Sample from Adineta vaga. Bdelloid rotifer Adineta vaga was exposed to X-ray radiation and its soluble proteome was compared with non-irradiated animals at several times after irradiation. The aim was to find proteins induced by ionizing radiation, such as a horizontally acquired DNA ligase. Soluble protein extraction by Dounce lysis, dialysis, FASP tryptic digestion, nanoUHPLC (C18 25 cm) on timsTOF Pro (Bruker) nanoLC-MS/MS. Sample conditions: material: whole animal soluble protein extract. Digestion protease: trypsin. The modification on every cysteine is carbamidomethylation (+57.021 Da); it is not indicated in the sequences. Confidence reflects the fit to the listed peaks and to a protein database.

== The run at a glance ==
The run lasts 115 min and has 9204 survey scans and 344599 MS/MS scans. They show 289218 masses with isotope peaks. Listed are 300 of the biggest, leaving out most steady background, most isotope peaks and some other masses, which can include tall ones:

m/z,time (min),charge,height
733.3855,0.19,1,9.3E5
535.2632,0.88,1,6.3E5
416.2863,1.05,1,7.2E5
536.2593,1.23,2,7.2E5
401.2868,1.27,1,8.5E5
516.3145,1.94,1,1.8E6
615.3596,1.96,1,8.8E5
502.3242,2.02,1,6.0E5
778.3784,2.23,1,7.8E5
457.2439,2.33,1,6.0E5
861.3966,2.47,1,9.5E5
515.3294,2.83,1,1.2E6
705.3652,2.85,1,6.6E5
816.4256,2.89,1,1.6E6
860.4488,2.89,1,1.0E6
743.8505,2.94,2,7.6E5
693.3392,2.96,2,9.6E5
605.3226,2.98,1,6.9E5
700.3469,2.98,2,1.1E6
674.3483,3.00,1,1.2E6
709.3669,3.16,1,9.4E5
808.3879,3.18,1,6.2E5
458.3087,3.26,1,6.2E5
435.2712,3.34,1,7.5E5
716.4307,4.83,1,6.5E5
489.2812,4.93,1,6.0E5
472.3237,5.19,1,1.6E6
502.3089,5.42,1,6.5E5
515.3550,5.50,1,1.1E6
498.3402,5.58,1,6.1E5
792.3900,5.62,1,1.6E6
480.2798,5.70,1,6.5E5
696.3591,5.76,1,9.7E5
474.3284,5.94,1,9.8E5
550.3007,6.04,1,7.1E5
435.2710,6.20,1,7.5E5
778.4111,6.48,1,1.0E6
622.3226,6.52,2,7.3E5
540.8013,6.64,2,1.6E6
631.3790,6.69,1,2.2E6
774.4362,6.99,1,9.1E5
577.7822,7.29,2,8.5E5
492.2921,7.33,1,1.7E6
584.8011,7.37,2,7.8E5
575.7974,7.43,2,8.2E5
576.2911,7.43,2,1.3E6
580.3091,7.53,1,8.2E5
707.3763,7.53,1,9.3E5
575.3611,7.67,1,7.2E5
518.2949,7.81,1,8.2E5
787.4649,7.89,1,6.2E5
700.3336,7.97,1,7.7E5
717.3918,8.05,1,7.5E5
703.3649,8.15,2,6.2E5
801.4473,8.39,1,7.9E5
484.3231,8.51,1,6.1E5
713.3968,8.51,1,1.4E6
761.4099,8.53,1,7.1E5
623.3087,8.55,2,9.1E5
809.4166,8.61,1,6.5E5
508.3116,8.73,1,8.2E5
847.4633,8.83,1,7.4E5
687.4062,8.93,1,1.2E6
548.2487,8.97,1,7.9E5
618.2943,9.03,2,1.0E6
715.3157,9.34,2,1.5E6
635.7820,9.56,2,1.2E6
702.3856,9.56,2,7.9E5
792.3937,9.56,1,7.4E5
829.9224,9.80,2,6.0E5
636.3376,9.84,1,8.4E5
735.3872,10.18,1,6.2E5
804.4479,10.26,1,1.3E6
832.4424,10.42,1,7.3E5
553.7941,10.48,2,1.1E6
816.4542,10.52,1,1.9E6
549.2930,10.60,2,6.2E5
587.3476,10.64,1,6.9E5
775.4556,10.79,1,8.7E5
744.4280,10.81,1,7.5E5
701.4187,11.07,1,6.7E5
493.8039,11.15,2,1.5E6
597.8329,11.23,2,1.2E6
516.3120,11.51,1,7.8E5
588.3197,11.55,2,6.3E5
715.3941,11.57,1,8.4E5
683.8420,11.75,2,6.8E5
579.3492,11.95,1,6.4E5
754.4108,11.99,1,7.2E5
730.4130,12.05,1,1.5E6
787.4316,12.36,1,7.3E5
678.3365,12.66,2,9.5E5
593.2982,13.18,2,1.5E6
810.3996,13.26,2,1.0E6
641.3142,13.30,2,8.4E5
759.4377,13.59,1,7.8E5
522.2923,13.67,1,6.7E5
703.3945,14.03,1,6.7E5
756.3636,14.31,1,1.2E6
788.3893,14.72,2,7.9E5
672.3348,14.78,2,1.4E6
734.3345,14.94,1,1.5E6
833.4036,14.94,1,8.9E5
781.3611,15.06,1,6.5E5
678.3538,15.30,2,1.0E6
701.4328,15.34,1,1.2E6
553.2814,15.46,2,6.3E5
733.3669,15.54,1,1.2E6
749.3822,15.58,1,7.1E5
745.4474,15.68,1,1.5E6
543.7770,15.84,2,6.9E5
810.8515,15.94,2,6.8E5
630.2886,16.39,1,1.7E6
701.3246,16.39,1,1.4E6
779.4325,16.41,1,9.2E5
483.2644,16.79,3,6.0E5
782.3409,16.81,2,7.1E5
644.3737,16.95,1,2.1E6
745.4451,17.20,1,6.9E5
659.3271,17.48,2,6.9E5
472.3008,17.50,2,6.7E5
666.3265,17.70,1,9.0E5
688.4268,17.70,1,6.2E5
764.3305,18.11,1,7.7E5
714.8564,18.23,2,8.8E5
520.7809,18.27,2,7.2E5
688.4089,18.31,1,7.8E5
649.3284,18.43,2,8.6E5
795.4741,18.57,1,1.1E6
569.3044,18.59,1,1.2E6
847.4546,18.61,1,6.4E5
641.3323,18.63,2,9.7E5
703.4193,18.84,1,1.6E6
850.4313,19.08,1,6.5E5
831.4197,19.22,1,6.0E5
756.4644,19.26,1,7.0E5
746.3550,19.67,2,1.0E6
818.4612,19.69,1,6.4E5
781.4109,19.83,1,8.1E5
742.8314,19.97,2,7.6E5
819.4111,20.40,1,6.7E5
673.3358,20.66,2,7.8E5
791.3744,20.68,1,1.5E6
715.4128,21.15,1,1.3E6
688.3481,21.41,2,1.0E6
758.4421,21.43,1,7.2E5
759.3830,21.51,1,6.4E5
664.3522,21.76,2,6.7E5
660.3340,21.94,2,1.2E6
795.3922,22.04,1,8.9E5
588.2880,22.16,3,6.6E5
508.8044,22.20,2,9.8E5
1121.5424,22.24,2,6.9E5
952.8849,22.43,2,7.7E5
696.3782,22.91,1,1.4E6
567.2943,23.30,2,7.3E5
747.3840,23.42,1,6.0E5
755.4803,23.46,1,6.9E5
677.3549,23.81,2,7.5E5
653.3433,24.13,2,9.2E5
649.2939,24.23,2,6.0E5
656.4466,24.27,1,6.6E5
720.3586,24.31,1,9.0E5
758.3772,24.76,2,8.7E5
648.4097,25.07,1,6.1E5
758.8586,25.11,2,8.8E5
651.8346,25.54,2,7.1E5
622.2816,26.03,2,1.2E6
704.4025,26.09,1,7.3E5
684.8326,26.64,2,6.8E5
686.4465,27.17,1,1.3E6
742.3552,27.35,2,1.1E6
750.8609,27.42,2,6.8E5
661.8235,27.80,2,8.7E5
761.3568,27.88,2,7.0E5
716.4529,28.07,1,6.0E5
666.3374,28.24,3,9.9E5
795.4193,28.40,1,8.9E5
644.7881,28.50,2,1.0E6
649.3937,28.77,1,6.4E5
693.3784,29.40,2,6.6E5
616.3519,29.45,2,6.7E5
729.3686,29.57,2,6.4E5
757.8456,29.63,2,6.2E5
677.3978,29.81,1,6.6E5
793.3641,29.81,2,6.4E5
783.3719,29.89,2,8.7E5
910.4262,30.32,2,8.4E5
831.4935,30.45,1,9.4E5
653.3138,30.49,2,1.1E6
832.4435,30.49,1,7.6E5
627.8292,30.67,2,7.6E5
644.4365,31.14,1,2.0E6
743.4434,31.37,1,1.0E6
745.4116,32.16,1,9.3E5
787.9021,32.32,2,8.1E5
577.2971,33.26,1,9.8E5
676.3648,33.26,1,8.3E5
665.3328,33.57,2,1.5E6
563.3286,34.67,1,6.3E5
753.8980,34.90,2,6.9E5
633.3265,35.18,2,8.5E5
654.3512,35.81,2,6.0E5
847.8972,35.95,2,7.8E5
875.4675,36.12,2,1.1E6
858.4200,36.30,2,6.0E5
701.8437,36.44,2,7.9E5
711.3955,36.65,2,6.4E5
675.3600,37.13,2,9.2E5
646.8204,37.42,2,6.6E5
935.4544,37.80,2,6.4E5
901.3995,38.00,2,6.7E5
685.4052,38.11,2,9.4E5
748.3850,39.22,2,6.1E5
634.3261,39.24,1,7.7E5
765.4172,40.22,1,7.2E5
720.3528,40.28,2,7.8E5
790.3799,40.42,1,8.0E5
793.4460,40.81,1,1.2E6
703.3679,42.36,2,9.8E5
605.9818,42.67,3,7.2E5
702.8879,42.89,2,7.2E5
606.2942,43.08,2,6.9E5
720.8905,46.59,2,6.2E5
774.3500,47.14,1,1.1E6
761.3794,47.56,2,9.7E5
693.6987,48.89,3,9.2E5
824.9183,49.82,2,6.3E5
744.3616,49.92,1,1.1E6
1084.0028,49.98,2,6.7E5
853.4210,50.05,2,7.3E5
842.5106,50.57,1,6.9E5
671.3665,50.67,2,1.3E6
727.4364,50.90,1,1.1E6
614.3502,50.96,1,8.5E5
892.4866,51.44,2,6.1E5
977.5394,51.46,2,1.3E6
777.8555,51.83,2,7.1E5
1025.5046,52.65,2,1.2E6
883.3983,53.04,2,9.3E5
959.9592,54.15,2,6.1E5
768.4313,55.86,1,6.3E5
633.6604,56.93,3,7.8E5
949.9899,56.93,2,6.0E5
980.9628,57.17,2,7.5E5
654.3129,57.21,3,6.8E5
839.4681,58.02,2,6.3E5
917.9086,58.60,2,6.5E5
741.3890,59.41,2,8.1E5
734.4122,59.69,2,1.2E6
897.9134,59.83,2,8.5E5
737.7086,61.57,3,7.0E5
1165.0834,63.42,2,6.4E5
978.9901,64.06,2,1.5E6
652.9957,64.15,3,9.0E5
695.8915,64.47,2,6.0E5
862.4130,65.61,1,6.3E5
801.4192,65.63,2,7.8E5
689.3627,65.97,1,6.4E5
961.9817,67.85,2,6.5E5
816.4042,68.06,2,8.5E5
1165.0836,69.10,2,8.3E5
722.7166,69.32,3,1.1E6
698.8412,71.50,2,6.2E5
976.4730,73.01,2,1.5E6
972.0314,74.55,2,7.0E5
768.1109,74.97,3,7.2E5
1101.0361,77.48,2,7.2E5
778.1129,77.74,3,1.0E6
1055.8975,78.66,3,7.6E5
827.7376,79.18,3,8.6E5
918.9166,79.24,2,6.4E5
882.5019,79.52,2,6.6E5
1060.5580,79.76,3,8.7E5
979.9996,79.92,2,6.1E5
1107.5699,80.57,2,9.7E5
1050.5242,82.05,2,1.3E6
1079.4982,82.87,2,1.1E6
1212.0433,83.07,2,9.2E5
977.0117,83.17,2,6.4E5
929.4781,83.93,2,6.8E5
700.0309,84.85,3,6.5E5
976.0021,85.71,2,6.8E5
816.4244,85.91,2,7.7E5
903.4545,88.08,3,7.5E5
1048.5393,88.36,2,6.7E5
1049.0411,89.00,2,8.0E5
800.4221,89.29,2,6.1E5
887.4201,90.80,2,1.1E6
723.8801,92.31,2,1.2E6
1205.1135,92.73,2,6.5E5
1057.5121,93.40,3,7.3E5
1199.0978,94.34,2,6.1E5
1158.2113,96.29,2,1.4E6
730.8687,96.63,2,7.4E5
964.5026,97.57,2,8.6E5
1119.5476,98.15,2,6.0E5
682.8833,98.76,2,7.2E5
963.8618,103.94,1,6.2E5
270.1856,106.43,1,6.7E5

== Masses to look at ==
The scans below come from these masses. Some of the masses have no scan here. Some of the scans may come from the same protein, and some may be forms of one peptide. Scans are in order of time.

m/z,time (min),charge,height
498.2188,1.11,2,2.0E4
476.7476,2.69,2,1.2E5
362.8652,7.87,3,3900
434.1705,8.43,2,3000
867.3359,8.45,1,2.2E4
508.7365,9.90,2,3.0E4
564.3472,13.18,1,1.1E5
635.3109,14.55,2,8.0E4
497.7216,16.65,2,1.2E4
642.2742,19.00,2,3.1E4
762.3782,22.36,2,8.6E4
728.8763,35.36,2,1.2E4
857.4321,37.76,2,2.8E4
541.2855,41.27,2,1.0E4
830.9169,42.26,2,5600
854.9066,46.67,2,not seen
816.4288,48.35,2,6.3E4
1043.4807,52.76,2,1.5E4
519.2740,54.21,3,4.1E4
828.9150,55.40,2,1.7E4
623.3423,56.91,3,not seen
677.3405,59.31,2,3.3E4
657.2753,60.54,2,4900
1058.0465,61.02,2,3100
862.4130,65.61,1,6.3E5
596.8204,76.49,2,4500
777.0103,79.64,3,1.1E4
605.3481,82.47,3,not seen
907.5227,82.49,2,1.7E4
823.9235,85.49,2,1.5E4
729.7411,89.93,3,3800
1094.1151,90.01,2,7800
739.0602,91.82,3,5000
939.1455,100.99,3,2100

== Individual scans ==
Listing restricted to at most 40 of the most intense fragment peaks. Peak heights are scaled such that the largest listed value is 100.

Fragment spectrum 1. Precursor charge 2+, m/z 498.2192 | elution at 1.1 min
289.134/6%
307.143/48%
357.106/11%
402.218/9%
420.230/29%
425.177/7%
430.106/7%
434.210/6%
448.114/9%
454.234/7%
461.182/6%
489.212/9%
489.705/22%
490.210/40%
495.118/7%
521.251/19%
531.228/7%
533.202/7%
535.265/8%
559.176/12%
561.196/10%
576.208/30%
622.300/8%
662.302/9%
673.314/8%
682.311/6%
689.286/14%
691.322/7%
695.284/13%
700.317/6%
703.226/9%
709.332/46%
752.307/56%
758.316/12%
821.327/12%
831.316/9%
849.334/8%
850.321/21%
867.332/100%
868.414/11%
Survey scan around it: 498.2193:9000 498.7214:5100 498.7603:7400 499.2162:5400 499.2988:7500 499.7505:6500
Suggested sequence: KDGCDICK (prob. 99%)
Protein: Uncharacterized protein (BJG266_LOCUS6339, A0A813U8S4, Adineta steineri)
Interpreted peaks: y2 at 307.143, y3 at 420.230, y5 at 695.284, y6 at 752.307, y7 at 867.332, b4 at 461.182, b5 at 576.208, b6 at 689.286, b7 at 849.334, y2-H2O at 289.134, y3-H2O at 402.218, b5-NH3 at 559.176, b7-H2O at 831.316, a7 at 821.327, parent-H2O++ at 489.212, parent-NH3++ at 489.705, internal DGCD at 448.114

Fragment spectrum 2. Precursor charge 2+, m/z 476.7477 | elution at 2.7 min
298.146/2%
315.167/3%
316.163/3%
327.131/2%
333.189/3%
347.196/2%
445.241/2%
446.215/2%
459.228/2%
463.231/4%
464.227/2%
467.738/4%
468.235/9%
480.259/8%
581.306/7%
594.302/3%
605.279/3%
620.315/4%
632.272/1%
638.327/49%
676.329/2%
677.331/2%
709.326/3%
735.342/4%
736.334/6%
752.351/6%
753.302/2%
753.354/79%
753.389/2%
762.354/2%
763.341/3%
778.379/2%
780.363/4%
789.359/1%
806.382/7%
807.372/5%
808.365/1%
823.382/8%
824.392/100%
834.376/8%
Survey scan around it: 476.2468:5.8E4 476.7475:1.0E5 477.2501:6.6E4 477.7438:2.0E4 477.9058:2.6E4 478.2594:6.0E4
Suggested sequence: KADGTFGTR (prob. 99%)
Protein: Uncharacterized protein (BJG266_LOCUS6339, A0A813U8S4, Adineta steineri)
Interpreted peaks: y3 at 333.189, y4 at 480.259, y5 at 581.306, y6 at 638.327, y7 at 753.354, y8 at 824.392, b3 at 315.167, b7 at 677.331, b8 at 778.379, y3-NH3 at 316.163, y4-NH3 at 463.231, y7-H2O at 735.342, y7-NH3 at 736.334, y8-H2O at 806.382, y8-NH3 at 807.372, parent-H2O++ at 467.738, parent-NH3++ at 468.235

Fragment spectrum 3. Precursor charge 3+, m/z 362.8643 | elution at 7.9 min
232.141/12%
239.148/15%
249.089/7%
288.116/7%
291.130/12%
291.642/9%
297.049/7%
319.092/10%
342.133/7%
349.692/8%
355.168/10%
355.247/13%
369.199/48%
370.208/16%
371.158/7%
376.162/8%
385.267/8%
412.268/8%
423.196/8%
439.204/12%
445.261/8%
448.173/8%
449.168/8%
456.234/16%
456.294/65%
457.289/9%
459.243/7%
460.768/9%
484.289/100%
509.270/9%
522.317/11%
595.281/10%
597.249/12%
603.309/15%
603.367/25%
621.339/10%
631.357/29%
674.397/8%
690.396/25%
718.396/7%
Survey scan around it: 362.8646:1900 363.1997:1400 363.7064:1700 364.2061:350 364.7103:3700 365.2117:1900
Suggested sequence: VRVEFSHGR (prob. 99%)
Protein: Serine/arginine-rich splicing factor 7 (EDS130_LOCUS18886, A0A814ML28, Adineta ricciae)
Interpreted peaks: y2 at 232.141, y3 at 369.199, y4 at 456.234, y5 at 603.309, b3 at 355.247, b4 at 484.289, b5 at 631.357, b6 at 718.396, y4-NH3 at 439.204, b2-NH3 at 239.148, a4 at 456.294, a5 at 603.367, a6 at 690.396

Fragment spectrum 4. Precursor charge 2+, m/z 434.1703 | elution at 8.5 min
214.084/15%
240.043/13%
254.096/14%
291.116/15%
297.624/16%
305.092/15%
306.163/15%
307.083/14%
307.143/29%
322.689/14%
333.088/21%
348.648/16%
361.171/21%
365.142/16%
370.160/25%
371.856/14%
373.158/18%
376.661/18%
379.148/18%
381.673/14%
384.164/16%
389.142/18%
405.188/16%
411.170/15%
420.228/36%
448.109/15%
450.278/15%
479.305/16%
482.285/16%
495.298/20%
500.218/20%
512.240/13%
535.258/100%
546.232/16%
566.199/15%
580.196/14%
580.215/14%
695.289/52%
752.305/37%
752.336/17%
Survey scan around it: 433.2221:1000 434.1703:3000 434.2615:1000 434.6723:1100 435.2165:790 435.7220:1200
Compared with scan 1, this peptide measures about 128.10 Da lighter. Shared peaks include scan 1's y2, y3, y5 and y6. Shifted by that mass: that scan's b4 to 333.088 (b3 here), b5 to 448.109 (b4 here).
Suggested sequence: DGCDICK (prob. 95%)
Protein: Uncharacterized protein (BJG266_LOCUS6339, A0A813U8S4, Adineta steineri)
Interpreted peaks: y2 at 307.143, y3 at 420.228, y4 at 535.258, y5 at 695.289, y6 at 752.305, y6++ at 376.661, b3 at 333.088, b4 at 448.109, a3 at 305.092

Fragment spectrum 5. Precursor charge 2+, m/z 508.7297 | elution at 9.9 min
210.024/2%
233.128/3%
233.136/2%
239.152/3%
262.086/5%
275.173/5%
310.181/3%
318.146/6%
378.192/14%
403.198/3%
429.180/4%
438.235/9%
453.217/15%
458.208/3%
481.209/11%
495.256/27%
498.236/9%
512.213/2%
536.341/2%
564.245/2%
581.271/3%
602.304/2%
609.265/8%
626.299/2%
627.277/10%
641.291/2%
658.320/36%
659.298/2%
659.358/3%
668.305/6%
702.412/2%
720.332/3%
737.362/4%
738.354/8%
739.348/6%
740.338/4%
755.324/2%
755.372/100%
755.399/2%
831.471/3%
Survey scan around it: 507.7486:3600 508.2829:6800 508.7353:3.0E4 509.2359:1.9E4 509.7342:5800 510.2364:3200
Suggested sequence: TCPYGYQK (prob. 99%)
Protein: Uncharacterized protein (BJG266_LOCUS6339, A0A813U8S4, Adineta steineri)
Interpreted peaks: y2 at 275.173, y3 at 438.235, y4 at 495.256, y5 at 658.320, y6 at 755.372, y6++ at 378.192, y7++ at 458.208, b2 at 262.086, y5-NH3 at 641.291, internal PYG at 318.146, internal PYGY at 481.209, internal YGYQ at 512.213, internal PYGYQ at 609.265

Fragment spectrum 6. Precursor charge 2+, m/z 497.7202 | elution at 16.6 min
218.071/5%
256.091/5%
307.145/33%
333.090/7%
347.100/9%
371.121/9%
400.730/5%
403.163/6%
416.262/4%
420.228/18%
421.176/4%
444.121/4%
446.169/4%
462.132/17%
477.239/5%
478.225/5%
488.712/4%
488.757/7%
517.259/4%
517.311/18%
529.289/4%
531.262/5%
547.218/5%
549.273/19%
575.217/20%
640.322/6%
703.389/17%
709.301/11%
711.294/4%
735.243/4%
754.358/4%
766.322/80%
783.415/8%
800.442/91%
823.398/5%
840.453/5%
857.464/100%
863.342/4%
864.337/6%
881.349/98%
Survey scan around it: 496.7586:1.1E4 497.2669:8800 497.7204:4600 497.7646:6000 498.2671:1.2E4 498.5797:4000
Suggested sequence: LDGCEICK (prob. 99%)
Protein: Uncharacterized protein (BJG266_LOCUS6339, A0A813U8S4, Adineta steineri)
Interpreted peaks: y2 at 307.145, y3 at 420.228, y4 at 549.273, y5 at 709.301, y6 at 766.322, y7 at 881.349, b4 at 446.169, b5 at 575.217, y4-H2O at 531.262, y7-H2O at 863.342, a5 at 547.218, parent-H2O++ at 488.712, internal GCE at 347.100, internal CEI at 403.163, internal DGCE at 462.132

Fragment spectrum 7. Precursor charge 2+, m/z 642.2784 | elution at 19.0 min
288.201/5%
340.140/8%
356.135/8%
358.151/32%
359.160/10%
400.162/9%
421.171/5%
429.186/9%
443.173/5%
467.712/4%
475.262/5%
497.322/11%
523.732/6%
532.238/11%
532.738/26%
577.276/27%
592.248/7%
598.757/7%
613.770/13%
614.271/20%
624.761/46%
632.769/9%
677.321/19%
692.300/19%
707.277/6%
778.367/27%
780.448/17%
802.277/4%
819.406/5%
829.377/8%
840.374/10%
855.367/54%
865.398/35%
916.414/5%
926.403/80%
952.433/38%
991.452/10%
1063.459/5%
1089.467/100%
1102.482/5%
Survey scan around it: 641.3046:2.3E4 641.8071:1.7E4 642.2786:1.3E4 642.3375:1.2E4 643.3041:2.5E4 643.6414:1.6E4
Suggested sequence: GHYAYDCEIR (prob. 99%)
Protein: Serine/arginine-rich splicing factor 7 (EDS130_LOCUS18886, A0A814ML28, Adineta ricciae)
Interpreted peaks: y2 at 288.201, y4 at 577.276, y5 at 692.300, y6 at 855.367, y7 at 926.403, y8 at 1089.467, y9++ at 613.770, b3 at 358.151, b4 at 429.186, b5 at 592.248, b6 at 707.277, b3-H2O at 340.140, y9++ iso1 at 614.271

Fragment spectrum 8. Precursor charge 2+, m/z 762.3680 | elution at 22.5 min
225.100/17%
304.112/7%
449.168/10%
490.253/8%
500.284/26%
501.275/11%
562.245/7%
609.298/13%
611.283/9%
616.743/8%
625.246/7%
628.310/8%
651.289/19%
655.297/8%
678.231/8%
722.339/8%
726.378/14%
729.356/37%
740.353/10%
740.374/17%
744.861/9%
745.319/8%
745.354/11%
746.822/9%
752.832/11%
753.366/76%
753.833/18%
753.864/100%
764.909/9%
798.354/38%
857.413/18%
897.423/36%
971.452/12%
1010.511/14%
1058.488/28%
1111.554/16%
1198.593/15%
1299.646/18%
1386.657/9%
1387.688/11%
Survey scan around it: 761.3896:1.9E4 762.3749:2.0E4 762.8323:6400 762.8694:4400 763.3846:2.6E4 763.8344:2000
Suggested sequence: HSTSTIVFTNTCR (prob. 99%)
Protein: RNA helicase (OKA104_LOCUS1548, A0A818H3P7, Adineta steineri)
Interpreted peaks: y5 at 651.289, y6 at 798.354, y7 at 897.423, y8 at 1010.511, y9 at 1111.554, y10 at 1198.593, y11 at 1299.646, y12 at 1386.657, b2 at 225.100, b7 at 726.378, b6-H2O at 609.298, parent-H2O++ at 753.366, parent-NH3++ at 753.864

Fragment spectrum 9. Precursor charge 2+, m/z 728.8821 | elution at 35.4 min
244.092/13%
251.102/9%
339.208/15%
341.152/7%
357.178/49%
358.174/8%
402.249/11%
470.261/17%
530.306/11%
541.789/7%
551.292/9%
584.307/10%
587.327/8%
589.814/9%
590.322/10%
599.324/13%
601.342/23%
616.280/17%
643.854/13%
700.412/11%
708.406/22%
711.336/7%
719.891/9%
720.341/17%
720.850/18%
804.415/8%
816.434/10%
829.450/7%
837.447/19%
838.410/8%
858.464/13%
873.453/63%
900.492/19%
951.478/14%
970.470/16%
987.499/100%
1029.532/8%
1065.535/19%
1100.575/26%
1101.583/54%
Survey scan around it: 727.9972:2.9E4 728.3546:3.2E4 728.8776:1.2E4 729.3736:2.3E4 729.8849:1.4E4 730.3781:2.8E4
Suggested sequence: DQLLNGSQAQNIR (prob. 99%)
Protein: Calcium-transporting ATPase (EDS130_LOCUS3842, A0A813RJK8, Adineta ricciae)
Interpreted peaks: y3 at 402.249, y4 at 530.306, y5 at 601.342, y7 at 816.434, y8 at 873.453, y9 at 987.499, y10 at 1100.575, b2 at 244.092, b3 at 357.178, b4 at 470.261, b5 at 584.307, y9-NH3 at 970.470, y10-H2O++ at 541.789, b7-NH3 at 711.336, b8-H2O at 838.410

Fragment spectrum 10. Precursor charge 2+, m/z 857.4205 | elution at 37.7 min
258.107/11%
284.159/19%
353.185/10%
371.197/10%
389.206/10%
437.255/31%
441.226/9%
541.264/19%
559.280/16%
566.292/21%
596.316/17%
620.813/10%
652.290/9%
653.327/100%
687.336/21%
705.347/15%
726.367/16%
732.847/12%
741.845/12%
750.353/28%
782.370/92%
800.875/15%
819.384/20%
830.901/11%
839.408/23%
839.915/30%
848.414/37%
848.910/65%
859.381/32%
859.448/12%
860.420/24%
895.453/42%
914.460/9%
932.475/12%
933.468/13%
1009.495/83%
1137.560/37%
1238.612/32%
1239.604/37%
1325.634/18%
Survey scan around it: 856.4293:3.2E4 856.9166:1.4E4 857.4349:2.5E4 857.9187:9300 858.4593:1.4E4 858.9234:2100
Suggested sequence: not identified

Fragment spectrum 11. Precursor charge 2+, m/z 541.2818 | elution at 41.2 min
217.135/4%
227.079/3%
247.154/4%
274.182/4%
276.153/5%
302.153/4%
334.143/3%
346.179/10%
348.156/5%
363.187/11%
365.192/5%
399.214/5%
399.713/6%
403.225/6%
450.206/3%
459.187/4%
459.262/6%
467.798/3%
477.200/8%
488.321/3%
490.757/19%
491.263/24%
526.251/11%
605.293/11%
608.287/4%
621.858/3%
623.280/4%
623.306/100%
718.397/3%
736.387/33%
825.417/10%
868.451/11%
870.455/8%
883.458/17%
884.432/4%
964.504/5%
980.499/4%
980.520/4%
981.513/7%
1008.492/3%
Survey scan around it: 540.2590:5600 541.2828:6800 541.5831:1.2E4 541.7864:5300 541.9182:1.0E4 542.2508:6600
Suggested sequence: TPFIPYSEK (prob. 99%)
Protein: Thioredoxin domain-containing protein (OKA104_LOCUS3570, A0A818JCT4, Adineta steineri)
Interpreted peaks: y2 at 276.153, y3 at 363.187, y4 at 526.251, y5 at 623.306, y6 at 736.387, y7 at 883.458, y8 at 980.499, y8++ at 490.757, b3 at 346.179, b4 at 459.262, y5-H2O at 605.293, internal PYS at 348.156, internal PYSE at 477.200

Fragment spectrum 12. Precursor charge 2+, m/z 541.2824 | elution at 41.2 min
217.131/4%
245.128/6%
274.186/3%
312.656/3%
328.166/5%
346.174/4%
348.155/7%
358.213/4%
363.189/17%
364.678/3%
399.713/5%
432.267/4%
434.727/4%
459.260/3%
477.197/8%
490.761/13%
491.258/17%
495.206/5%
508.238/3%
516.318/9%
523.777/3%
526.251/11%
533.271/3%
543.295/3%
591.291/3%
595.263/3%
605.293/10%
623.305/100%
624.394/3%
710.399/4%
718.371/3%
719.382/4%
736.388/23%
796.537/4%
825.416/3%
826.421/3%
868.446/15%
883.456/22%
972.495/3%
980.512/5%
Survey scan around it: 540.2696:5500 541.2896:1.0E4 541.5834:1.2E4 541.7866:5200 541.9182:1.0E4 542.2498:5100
The same precursor as scan 11 and at about the same time. Recurring here: scan 11's b4, y3, y4, y5, y6, y7, y8 and y8++.
Suggested sequence: TPFIPYSEK (prob. 99%)
Protein: Thioredoxin domain-containing protein (OKA104_LOCUS3570, A0A818JCT4, Adineta steineri)
Interpreted peaks: y3 at 363.189, y4 at 526.251, y5 at 623.305, y6 at 736.388, y7 at 883.456, y8 at 980.512, y8++ at 490.761, b3 at 346.174, b4 at 459.260, b6 at 719.382, y4-H2O at 508.238, y5-H2O at 605.293, y6-H2O at 718.371, b3-H2O at 328.166, internal PF at 245.128, internal PYS at 348.155, internal PFI at 358.213, internal PYSE at 477.197

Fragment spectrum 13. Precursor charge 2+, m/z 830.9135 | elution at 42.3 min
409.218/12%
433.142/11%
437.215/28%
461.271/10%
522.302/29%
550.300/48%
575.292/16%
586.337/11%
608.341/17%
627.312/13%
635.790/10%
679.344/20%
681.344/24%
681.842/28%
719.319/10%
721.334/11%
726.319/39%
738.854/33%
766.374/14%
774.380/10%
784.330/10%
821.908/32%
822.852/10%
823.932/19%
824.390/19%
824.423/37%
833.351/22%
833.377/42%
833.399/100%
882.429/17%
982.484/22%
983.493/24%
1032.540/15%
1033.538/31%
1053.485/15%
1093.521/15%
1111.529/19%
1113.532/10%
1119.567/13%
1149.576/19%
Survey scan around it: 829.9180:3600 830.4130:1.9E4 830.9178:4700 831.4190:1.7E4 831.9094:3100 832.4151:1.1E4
Suggested sequence: LADHIESGTEFSLNK (prob. 99%)
Protein: RNA helicase (OKA104_LOCUS1548, A0A818H3P7, Adineta steineri)
Interpreted peaks: y4 at 461.271, y5 at 608.341, y9 at 982.484, y10 at 1111.529, y12++ at 681.344, y13++ at 738.854, b4 at 437.215, b5 at 550.300, b6 at 679.344, b7 at 766.374, b10 at 1053.485, y10-H2O at 1093.521, a4 at 409.218, a5 at 522.302, parent-H2O++ at 821.908, y12++ iso1 at 681.842, y9 iso1 at 983.493

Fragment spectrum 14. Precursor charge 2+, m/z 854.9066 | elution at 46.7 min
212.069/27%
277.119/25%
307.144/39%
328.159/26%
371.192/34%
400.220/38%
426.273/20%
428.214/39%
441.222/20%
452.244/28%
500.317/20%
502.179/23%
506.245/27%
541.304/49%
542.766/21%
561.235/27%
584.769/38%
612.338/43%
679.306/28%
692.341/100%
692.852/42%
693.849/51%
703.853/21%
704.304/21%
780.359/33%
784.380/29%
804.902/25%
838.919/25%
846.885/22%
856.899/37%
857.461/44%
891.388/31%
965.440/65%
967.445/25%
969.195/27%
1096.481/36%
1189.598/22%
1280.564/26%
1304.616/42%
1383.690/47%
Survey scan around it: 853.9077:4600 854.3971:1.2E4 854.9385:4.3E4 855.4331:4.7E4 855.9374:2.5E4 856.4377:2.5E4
Suggested sequence: AADIGIAMGQTGTDVCK with an M+1 precursor (prob. 99%)
Protein: Calcium-transporting ATPase (EDS130_LOCUS3842, A0A813RJK8, Adineta ricciae)
Interpreted peaks: y2 at 307.144, y6 at 679.306, y7 at 780.359, y9 at 965.440, y10 at 1096.481, b4 at 371.192, b5 at 428.214, b6 at 541.304, b7 at 612.338, y8-NH3 at 891.388, a5 at 400.220

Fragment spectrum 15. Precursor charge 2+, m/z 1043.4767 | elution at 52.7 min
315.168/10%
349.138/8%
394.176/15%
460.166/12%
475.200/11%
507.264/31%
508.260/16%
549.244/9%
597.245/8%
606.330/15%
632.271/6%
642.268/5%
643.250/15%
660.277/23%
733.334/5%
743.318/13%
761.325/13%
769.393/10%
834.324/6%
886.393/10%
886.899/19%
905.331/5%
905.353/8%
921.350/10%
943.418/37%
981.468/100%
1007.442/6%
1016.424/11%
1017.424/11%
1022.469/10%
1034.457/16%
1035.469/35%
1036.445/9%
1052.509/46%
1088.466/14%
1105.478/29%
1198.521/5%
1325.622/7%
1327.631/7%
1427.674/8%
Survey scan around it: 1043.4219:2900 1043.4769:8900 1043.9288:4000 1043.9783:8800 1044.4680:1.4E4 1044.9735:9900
Suggested sequence: TVNCGQTCLAPDYVLCSK (prob. 75%); alternatively none of these (prob. 25%)
Interpreted peaks: y3 at 394.176, y4 at 507.264, y5 at 606.330, y6 at 769.393, y8 at 981.468, y9 at 1052.509, y11 at 1325.622, y15++ at 886.393, y16++ at 943.418, b3 at 315.168, b4 at 475.200, b6 at 660.277, b7 at 761.325, b8 at 921.350, b10 at 1105.478, b6-H2O at 642.268, b6-NH3 at 643.250, b7-H2O at 743.318, b9-H2O at 1016.424, b9-NH3 at 1017.424, a7 at 733.334, y15++ iso1 at 886.899

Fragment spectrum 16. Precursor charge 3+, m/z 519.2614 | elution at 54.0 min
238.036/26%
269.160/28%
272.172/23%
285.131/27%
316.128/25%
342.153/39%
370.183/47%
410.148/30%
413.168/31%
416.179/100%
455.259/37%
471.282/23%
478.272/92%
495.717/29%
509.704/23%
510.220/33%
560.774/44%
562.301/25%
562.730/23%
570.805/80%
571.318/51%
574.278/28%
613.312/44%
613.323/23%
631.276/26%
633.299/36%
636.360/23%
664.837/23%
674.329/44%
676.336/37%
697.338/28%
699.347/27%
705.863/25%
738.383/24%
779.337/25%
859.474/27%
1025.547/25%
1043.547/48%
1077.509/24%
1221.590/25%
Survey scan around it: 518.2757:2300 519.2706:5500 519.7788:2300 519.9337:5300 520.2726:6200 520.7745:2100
Suggested sequence: FHMPSVEIHSLMK (prob. 90%)
Protein: RNA helicase (OKA104_LOCUS1548, A0A818H3P7, Adineta steineri)
Interpreted peaks: y4 at 478.272, y9 at 1043.547, y10++ at 570.805, b2 at 285.131, b3 at 416.179, y9-H2O at 1025.547, y10-NH3++ at 562.301, b10-H2O++ at 574.278, internal MPS at 316.128

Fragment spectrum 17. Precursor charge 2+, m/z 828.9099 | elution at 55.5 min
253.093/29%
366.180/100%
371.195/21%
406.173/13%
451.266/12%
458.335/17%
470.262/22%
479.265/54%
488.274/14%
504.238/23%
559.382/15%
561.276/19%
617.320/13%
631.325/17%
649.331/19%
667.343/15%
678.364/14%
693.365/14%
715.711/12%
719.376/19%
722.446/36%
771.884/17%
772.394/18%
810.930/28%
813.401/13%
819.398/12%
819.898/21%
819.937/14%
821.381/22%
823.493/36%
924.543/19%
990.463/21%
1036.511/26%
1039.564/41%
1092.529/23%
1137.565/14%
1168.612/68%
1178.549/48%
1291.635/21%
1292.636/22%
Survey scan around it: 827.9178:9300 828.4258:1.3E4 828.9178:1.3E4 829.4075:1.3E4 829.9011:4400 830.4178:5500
Suggested sequence: DHLLSTYPSYFSAR (prob. 65%); alternatively none of these (prob. 35%)
Protein: RWD domain-containing protein (XAT740_LOCUS22102, A0A814UBT6, Adineta ricciae), if the peptide is right
Interpreted peaks: y8 at 990.463, y10 at 1178.549, y11 at 1291.635, b2 at 253.093, b3 at 366.180, b4 at 479.265, b6 at 667.343, b6-H2O at 649.331, a4 at 451.266, parent-H2O++ at 819.898, y11 iso1 at 1292.636

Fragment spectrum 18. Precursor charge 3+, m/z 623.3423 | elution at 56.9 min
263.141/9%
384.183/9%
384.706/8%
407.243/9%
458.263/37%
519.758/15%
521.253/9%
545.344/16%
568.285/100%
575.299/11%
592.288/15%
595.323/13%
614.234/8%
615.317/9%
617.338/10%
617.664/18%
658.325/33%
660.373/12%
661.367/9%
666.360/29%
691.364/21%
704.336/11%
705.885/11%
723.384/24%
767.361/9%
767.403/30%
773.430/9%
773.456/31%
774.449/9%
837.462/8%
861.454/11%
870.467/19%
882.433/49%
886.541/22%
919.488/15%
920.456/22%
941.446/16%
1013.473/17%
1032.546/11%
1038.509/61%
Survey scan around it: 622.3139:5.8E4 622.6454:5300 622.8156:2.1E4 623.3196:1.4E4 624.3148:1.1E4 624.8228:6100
Suggested sequence: KPFLFDGNLLHQPVDK (prob. 90%)
Protein: RNA helicase (OKA104_LOCUS1548, A0A818H3P7, Adineta steineri)
Interpreted peaks: y4 at 458.263, y6 at 723.384, y15++ at 870.467, b9 at 1032.546, b12++ at 705.885, b15++ at 861.454, parent-H2O+++ at 617.338, parent-NH3+++ at 617.664

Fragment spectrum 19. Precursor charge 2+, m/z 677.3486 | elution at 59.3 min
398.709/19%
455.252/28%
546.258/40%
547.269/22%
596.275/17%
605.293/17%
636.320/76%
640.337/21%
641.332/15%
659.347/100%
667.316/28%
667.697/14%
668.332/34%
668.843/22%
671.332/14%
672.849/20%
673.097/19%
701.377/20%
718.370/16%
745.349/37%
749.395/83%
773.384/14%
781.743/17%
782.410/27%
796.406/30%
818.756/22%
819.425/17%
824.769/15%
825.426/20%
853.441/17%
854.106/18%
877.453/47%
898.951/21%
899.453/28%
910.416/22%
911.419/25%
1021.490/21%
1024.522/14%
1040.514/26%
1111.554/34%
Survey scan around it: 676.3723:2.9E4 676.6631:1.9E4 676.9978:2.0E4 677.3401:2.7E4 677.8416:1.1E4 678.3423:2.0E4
Suggested sequence: ELAYQIADQFR (prob. 99%)
Protein: RNA helicase (OKA104_LOCUS1548, A0A818H3P7, Adineta steineri)
Interpreted peaks: y6 at 749.395, y7 at 877.453, y8 at 1040.514, y9 at 1111.554, b5 at 605.293, b6 at 718.370, parent-H2O++ at 668.332

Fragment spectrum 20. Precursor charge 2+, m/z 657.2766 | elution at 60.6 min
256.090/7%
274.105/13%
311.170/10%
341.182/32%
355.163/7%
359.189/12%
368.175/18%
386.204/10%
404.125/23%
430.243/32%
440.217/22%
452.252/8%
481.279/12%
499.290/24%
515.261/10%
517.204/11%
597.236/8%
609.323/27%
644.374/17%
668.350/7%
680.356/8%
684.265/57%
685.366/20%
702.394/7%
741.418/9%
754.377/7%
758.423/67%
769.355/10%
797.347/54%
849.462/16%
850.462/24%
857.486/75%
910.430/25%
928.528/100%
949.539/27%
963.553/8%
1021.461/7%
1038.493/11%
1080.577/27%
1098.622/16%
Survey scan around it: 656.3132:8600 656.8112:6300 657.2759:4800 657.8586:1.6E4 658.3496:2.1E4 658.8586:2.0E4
Suggested sequence: DCQILSMMCR (prob. 99%)
Protein: RNA helicase (OKA104_LOCUS1548, A0A818H3P7, Adineta steineri)
Interpreted peaks: y4 at 597.236, y5 at 684.265, y6 at 797.347, y7 at 910.430, y8 at 1038.493, b3 at 404.125, b4 at 517.204, y8-NH3 at 1021.461
Further peaks fit a co-eluting peptide: ESGIAVNTLWPK/2 at m/z 657.86, with b3 at 274.105, y3 at 430.243, y5 at 644.374, y6 at 758.423, y7 at 857.486, y8 at 928.528

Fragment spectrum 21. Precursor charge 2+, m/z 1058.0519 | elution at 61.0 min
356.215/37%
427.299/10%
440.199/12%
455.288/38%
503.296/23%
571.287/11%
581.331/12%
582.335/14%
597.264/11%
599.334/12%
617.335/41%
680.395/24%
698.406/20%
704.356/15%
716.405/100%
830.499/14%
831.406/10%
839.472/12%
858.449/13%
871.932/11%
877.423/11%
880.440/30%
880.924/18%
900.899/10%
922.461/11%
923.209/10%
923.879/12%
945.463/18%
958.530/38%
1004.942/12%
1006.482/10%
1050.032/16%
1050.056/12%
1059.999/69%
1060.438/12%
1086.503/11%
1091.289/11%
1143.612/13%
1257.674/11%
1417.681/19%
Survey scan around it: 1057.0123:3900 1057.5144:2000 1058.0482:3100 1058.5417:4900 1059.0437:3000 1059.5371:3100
Suggested sequence: IIEVGSVCNNAEIVNSQLR (prob. 99%)
Protein: a variant or close relative of Calcium-transporting ATPase (EDS130_LOCUS3842, A0A813RJK8, Adineta ricciae)
Interpreted peaks: y4 at 503.296, y5 at 617.335, y6 at 716.405, y8 at 958.530, y10 at 1143.612, y12 at 1417.681, y16++ at 880.440, b3 at 356.215, b4 at 455.288, b6 at 599.334, b7 at 698.406, b8 at 858.449, y16-NH3++ at 871.932, b6-H2O at 581.331, b7-H2O at 680.395

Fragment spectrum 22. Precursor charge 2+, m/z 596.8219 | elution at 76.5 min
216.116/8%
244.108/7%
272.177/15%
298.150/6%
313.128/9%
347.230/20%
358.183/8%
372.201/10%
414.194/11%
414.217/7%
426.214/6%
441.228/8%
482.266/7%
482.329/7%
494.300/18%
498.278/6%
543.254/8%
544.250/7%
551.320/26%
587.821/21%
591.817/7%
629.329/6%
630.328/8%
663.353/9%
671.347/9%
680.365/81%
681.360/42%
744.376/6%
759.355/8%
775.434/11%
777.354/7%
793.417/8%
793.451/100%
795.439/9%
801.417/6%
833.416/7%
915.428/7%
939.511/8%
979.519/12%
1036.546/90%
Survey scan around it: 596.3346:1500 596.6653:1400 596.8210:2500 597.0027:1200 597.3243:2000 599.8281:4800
Suggested sequence: GVGWLEGFSLK (prob. 99%)
Protein: Uncharacterized protein (EDS130_LOCUS13348, A0A814EKX2, Adineta ricciae)
Interpreted peaks: y3 at 347.230, y4 at 494.300, y5 at 551.320, y6 at 680.365, y7 at 793.451, y8 at 979.519, y9 at 1036.546, y7-H2O at 775.434, parent-H2O++ at 587.821, internal GW-CO at 216.116, internal GW at 244.108

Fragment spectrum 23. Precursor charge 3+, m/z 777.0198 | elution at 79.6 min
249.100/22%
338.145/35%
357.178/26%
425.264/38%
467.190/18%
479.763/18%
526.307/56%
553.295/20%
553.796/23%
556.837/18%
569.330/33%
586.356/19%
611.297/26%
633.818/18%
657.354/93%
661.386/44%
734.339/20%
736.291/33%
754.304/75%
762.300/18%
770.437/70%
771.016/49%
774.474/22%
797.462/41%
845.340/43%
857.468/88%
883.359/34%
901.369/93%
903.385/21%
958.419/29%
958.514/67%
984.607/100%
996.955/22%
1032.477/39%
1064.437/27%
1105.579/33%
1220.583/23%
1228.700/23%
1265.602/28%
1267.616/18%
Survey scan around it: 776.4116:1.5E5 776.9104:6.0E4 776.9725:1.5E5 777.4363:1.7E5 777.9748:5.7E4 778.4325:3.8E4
Suggested sequence: EHAEADTFYCFTSLMTHLR (prob. 99%)
Protein: Calcium-transporting ATPase (EDS130_LOCUS3842, A0A813RJK8, Adineta ricciae)
Interpreted peaks: y3 at 425.264, y4 at 526.307, y5 at 657.354, y6 at 770.437, y7 at 857.468, y8 at 958.514, y8++ at 479.763, y9 at 1105.579, y9++ at 553.295, y10 at 1265.602, b3 at 338.145, b4 at 467.190, b7 at 754.304, b8 at 901.369, b9 at 1064.437, b2-H2O at 249.100, b7-H2O at 736.291, b8-H2O at 883.359, parent-H2O+++ at 771.016, y9++ iso1 at 553.796

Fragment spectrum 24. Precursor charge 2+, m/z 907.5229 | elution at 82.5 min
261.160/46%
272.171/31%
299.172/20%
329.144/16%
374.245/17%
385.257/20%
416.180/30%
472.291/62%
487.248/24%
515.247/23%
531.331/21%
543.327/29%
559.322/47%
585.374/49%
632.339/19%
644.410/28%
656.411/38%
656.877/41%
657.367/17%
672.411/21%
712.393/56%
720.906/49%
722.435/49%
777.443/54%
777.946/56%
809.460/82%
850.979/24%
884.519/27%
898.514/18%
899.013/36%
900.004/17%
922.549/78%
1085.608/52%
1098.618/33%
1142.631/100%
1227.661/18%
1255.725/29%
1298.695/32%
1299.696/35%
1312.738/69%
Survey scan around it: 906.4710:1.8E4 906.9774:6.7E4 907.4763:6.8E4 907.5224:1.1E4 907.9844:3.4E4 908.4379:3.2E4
Suggested sequence: LFLQGLGYISHLSIPR (prob. 99%)
Protein: Uncharacterized protein (EDS130_LOCUS13348, A0A814EKX2, Adineta ricciae)
Interpreted peaks: y2 at 272.171, y3 at 385.257, y4 at 472.291, y5 at 585.374, y6 at 722.435, y7 at 809.460, y8 at 922.549, y9 at 1085.608, y10 at 1142.631, y11 at 1255.725, y12 at 1312.738, y12++ at 656.877, y13++ at 720.906, y14++ at 777.443, y15++ at 850.979, b2 at 261.160, b3 at 374.245, b5 at 559.322, b6 at 672.411, b7-NH3 at 712.393, a5 at 531.331, a6 at 644.410, parent-H2O++ at 898.514, parent-NH3++ at 899.013, internal LQG at 299.172, y14++ iso1 at 777.946

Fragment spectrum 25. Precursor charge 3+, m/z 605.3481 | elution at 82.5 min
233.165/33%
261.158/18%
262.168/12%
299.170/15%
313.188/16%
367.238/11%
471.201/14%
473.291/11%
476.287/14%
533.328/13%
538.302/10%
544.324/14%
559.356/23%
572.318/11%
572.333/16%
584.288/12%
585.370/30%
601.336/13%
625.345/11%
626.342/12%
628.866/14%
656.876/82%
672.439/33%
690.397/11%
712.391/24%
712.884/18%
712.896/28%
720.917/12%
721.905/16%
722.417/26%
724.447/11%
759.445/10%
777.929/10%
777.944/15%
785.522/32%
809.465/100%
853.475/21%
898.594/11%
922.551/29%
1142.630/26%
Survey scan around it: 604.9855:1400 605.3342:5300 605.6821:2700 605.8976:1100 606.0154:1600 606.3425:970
Same neutral mass as scan 24, at another charge and at about the same time. Shared peaks include that scan's b2, y5, y7, y8, y10 and y12++.
Suggested sequence: LFLQGLGYISHLSIPR (prob. 90%)
Protein: Uncharacterized protein (EDS130_LOCUS13348, A0A814EKX2, Adineta ricciae)
Interpreted peaks: y5 at 585.370, y6 at 722.417, y7 at 809.465, y8 at 922.551, y10 at 1142.630, y12++ at 656.876, b2 at 261.158, b7-NH3 at 712.391, a2 at 233.165, internal LQG at 299.170
Further peaks fit a co-eluting peptide: QALILLVTALR/2 at m/z 605.89, with b3 at 313.188, y5 at 559.356, y6 at 672.439, y7 at 785.522

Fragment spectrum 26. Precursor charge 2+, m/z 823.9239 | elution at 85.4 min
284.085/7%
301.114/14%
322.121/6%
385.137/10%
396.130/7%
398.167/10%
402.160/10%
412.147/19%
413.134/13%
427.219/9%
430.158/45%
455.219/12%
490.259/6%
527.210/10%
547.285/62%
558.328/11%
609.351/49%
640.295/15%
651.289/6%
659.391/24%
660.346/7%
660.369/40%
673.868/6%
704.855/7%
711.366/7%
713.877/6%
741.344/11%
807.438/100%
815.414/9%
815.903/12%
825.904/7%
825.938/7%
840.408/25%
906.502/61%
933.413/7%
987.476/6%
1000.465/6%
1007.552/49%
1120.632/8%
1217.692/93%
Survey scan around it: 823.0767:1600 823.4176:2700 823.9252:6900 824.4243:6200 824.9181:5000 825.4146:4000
Suggested sequence: GQDEPITVFLGDLSR (prob. 99%)
Protein: Serine/arginine-rich splicing factor 7 (EDS130_LOCUS18886, A0A814ML28, Adineta ricciae)
Interpreted peaks: y4 at 490.259, y5 at 547.285, y6 at 660.369, y7 at 807.438, y8 at 906.502, y9 at 1007.552, y10 at 1120.632, y11 at 1217.692, y11++ at 609.351, y12++ at 673.868, b3 at 301.114, b4 at 430.158, b5 at 527.210, b6 at 640.295, b7 at 741.344, b8 at 840.408, b9 at 987.476, b3-NH3 at 284.085, b4-H2O at 412.147, b4-NH3 at 413.134, a4 at 402.160, parent-NH3++ at 815.414, internal PITVF at 558.328

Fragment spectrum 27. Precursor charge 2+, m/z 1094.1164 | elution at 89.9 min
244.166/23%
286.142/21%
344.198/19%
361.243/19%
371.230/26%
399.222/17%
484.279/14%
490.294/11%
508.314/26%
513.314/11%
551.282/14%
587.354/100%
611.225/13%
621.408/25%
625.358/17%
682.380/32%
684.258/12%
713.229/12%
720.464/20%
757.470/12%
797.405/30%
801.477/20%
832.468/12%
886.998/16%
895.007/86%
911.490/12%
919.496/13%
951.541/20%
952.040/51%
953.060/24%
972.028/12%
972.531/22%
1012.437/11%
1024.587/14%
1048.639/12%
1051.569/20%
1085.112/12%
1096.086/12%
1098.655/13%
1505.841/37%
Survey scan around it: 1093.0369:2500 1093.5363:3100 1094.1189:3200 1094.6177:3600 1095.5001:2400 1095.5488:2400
Suggested sequence: GLDIPSVDLIINHNVPFVPK (prob. 90%)
Protein: RNA helicase (OKA104_LOCUS1548, A0A818H3P7, Adineta steineri)
Interpreted peaks: y2 at 244.166, y4 at 490.294, y5 at 587.354, y9 at 1051.569, y13 at 1505.841, y16++ at 895.007, y17++ at 951.541, b3 at 286.142, b4 at 399.222, b7 at 682.380, b8 at 797.405, b18++ at 972.531, a4 at 371.230, parent-H2O++ at 1085.112, internal VPF at 344.198, internal PSVDLI at 625.358

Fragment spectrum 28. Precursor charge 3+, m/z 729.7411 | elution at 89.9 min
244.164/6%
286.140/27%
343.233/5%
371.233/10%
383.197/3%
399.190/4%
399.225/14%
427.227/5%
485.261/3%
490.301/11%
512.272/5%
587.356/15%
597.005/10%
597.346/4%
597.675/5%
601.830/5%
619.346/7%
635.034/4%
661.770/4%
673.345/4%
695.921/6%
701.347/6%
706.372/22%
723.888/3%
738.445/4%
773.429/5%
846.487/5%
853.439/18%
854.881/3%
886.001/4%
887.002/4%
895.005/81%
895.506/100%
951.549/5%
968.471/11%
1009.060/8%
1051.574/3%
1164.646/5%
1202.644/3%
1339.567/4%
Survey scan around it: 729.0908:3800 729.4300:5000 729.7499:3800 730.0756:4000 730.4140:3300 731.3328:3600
The same neutral mass as scan 27, at another charge and at about the same time. The peaks in common include that scan's b3, b4, y2, y4, y5, y9, y16++ and y17++.
Suggested sequence: GLDIPSVDLIINHNVPFVPK (prob. 99%)
Protein: RNA helicase (OKA104_LOCUS1548, A0A818H3P7, Adineta steineri)
Interpreted peaks: y2 at 244.164, y3 at 343.233, y4 at 490.301, y5 at 587.356, y9 at 1051.574, y10 at 1164.646, y12++ at 695.921, y15++ at 846.487, y16++ at 895.005, y17++ at 951.549, y18++ at 1009.060, b3 at 286.140, b4 at 399.225, y16-H2O++ at 886.001, internal PSVD at 399.190, internal PSVDL at 512.272, y16++ iso1 at 895.506

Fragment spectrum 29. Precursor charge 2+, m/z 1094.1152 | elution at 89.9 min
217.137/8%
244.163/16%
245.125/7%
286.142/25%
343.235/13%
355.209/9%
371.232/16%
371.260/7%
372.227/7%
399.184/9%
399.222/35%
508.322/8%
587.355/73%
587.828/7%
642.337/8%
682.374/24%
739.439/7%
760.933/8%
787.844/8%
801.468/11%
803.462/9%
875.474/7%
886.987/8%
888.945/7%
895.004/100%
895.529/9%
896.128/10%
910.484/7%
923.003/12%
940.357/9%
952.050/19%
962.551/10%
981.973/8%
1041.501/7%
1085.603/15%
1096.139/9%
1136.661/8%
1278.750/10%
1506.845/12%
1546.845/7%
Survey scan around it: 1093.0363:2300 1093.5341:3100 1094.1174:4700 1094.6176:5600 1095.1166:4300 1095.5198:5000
The same precursor as scan 27 and at about the same time. The peaks in common include scan 27's b3, b4, b7, y2, y5 and y16++.
Suggested sequence: GLDIPSVDLIINHNVPFVPK (prob. 90%)
Protein: RNA helicase (OKA104_LOCUS1548, A0A818H3P7, Adineta steineri)
Interpreted peaks: y2 at 244.163, y3 at 343.235, y5 at 587.355, y16++ at 895.004, b3 at 286.142, b4 at 399.222, b7 at 682.374, b9 at 910.484, b11 at 1136.661, b17++ at 923.003, parent-NH3++ at 1085.603

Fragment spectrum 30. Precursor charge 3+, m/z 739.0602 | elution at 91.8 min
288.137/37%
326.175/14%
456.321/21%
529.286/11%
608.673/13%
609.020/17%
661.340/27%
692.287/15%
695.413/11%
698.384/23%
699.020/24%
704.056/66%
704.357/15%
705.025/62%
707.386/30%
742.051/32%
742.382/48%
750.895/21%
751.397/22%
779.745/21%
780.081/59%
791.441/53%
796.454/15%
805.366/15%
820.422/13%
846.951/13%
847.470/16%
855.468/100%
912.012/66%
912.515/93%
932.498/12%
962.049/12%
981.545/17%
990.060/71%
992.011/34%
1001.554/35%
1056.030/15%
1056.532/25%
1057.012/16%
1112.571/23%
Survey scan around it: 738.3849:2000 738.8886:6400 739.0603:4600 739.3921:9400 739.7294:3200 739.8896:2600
Suggested sequence: unknown

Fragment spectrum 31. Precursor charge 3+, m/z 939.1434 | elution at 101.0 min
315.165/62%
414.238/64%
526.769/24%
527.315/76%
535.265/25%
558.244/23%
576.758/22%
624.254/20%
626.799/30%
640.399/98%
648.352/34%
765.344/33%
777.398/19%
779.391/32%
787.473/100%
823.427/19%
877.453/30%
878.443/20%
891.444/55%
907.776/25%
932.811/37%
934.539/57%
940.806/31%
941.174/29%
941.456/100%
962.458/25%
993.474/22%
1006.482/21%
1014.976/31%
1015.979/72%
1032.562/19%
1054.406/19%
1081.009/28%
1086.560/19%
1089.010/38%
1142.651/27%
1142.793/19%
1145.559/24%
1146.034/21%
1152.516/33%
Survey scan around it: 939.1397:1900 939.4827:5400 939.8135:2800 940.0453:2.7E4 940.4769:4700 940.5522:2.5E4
Suggested sequence: SNVVILFFPLAFTDVCTNELCSIR (prob. 60%); alternatively none of these (prob. 40%)
Protein: Thioredoxin domain-containing protein (OKA104_LOCUS3570, A0A818JCT4, Adineta steineri), if the peptide is right
Interpreted peaks: y4 at 535.265, y5 at 648.352, y6 at 777.398, y7 at 891.444, y9 at 1152.516, y9++ at 576.758

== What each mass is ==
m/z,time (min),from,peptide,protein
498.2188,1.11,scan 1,KDGCDICK,Uncharacterized protein (A0A813U8S4)
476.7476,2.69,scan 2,KADGTFGTR,Uncharacterized protein (A0A813U8S4)
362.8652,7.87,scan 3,VRVEFSHGR,Serine/arginine-rich splicing factor 7 (A0A814ML28)
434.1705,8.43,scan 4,DGCDICK,Uncharacterized protein (A0A813U8S4)
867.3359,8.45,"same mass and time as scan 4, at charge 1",DGCDICK,Uncharacterized protein (A0A813U8S4)
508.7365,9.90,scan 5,TCPYGYQK,Uncharacterized protein (A0A813U8S4)
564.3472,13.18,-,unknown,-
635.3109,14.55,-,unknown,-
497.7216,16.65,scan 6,LDGCEICK,Uncharacterized protein (A0A813U8S4)
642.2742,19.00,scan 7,GHYAYDCEIR,Serine/arginine-rich splicing factor 7 (A0A814ML28)
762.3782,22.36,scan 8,HSTSTIVFTNTCR,RNA helicase (A0A818H3P7)
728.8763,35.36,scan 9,DQLLNGSQAQNIR,Calcium-transporting ATPase (A0A813RJK8)
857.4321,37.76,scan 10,unknown,-
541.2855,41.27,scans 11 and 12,TPFIPYSEK,Thioredoxin domain-containing protein (A0A818JCT4)
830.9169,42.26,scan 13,LADHIESGTEFSLNK,RNA helicase (A0A818H3P7)
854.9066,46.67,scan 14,AADIGIAMGQTGTDVCK with an M+1 precursor,Calcium-transporting ATPase (A0A813RJK8)
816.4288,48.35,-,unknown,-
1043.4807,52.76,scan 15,TVNCGQTCLAPDYVLCSK (uncertain),-
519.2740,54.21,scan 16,FHMPSVEIHSLMK,RNA helicase (A0A818H3P7)
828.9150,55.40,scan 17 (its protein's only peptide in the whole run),DHLLSTYPSYFSAR (uncertain),"RWD domain-containing protein (A0A814UBT6), if the peptide is right (rests on one peptide)"
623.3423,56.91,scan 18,KPFLFDGNLLHQPVDK,RNA helicase (A0A818H3P7)
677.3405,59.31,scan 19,ELAYQIADQFR,RNA helicase (A0A818H3P7)
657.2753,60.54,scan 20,DCQILSMMCR,RNA helicase (A0A818H3P7)
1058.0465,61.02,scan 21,IIEVGSVCNNAEIVNSQLR,a variant or close relative of Calcium-transporting ATPase (A0A813RJK8)
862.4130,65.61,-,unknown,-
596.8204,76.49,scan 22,GVGWLEGFSLK,Uncharacterized protein (A0A814EKX2)
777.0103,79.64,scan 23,EHAEADTFYCFTSLMTHLR,Calcium-transporting ATPase (A0A813RJK8)
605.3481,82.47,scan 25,LFLQGLGYISHLSIPR,Uncharacterized protein (A0A814EKX2)
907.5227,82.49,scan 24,LFLQGLGYISHLSIPR,Uncharacterized protein (A0A814EKX2)
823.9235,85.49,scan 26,GQDEPITVFLGDLSR,Serine/arginine-rich splicing factor 7 (A0A814ML28)
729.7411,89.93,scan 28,GLDIPSVDLIINHNVPFVPK,RNA helicase (A0A818H3P7)
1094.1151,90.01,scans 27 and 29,GLDIPSVDLIINHNVPFVPK,RNA helicase (A0A818H3P7)
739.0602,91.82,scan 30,unknown,-
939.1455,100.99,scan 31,SNVVILFFPLAFTDVCTNELCSIR (uncertain),"Thioredoxin domain-containing protein (A0A818JCT4), if the peptide is right"

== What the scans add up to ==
- Scans 1, 2, 4, 5 and 6: 5 peptides of Uncharacterized protein (BJG266_LOCUS6339, A0A813U8S4, Adineta steineri). These scans cover residues 44-51, 53-60, 85-93 and 299-306 of its 411 residues.
- Scans 3, 7 and 26: 3 peptides of Serine/arginine-rich splicing factor 7 (EDS130_LOCUS18886, A0A814ML28, Adineta ricciae). These scans cover residues 115-129, 186-194 and 233-242 of its 325 residues.
- Scans 8, 13, 16, 18, 19, 20, 27, 28 and 29: 7 peptides of RNA helicase (OKA104_LOCUS1548, A0A818H3P7, Adineta steineri). These scans cover residues 97-107, 147-161, 216-231, 271-293, 295-307 and 335-354 of its 465 residues.
- Scans 9, 14, 21 and 23: 4 peptides of Calcium-transporting ATPase (EDS130_LOCUS3842, A0A813RJK8, Adineta ricciae) or of its close relatives.
- Scans 22, 24 and 25: 2 peptides of Uncharacterized protein (EDS130_LOCUS13348, A0A814EKX2, Adineta ricciae). These scans cover residues 163-173 and 312-327 of its 388 residues.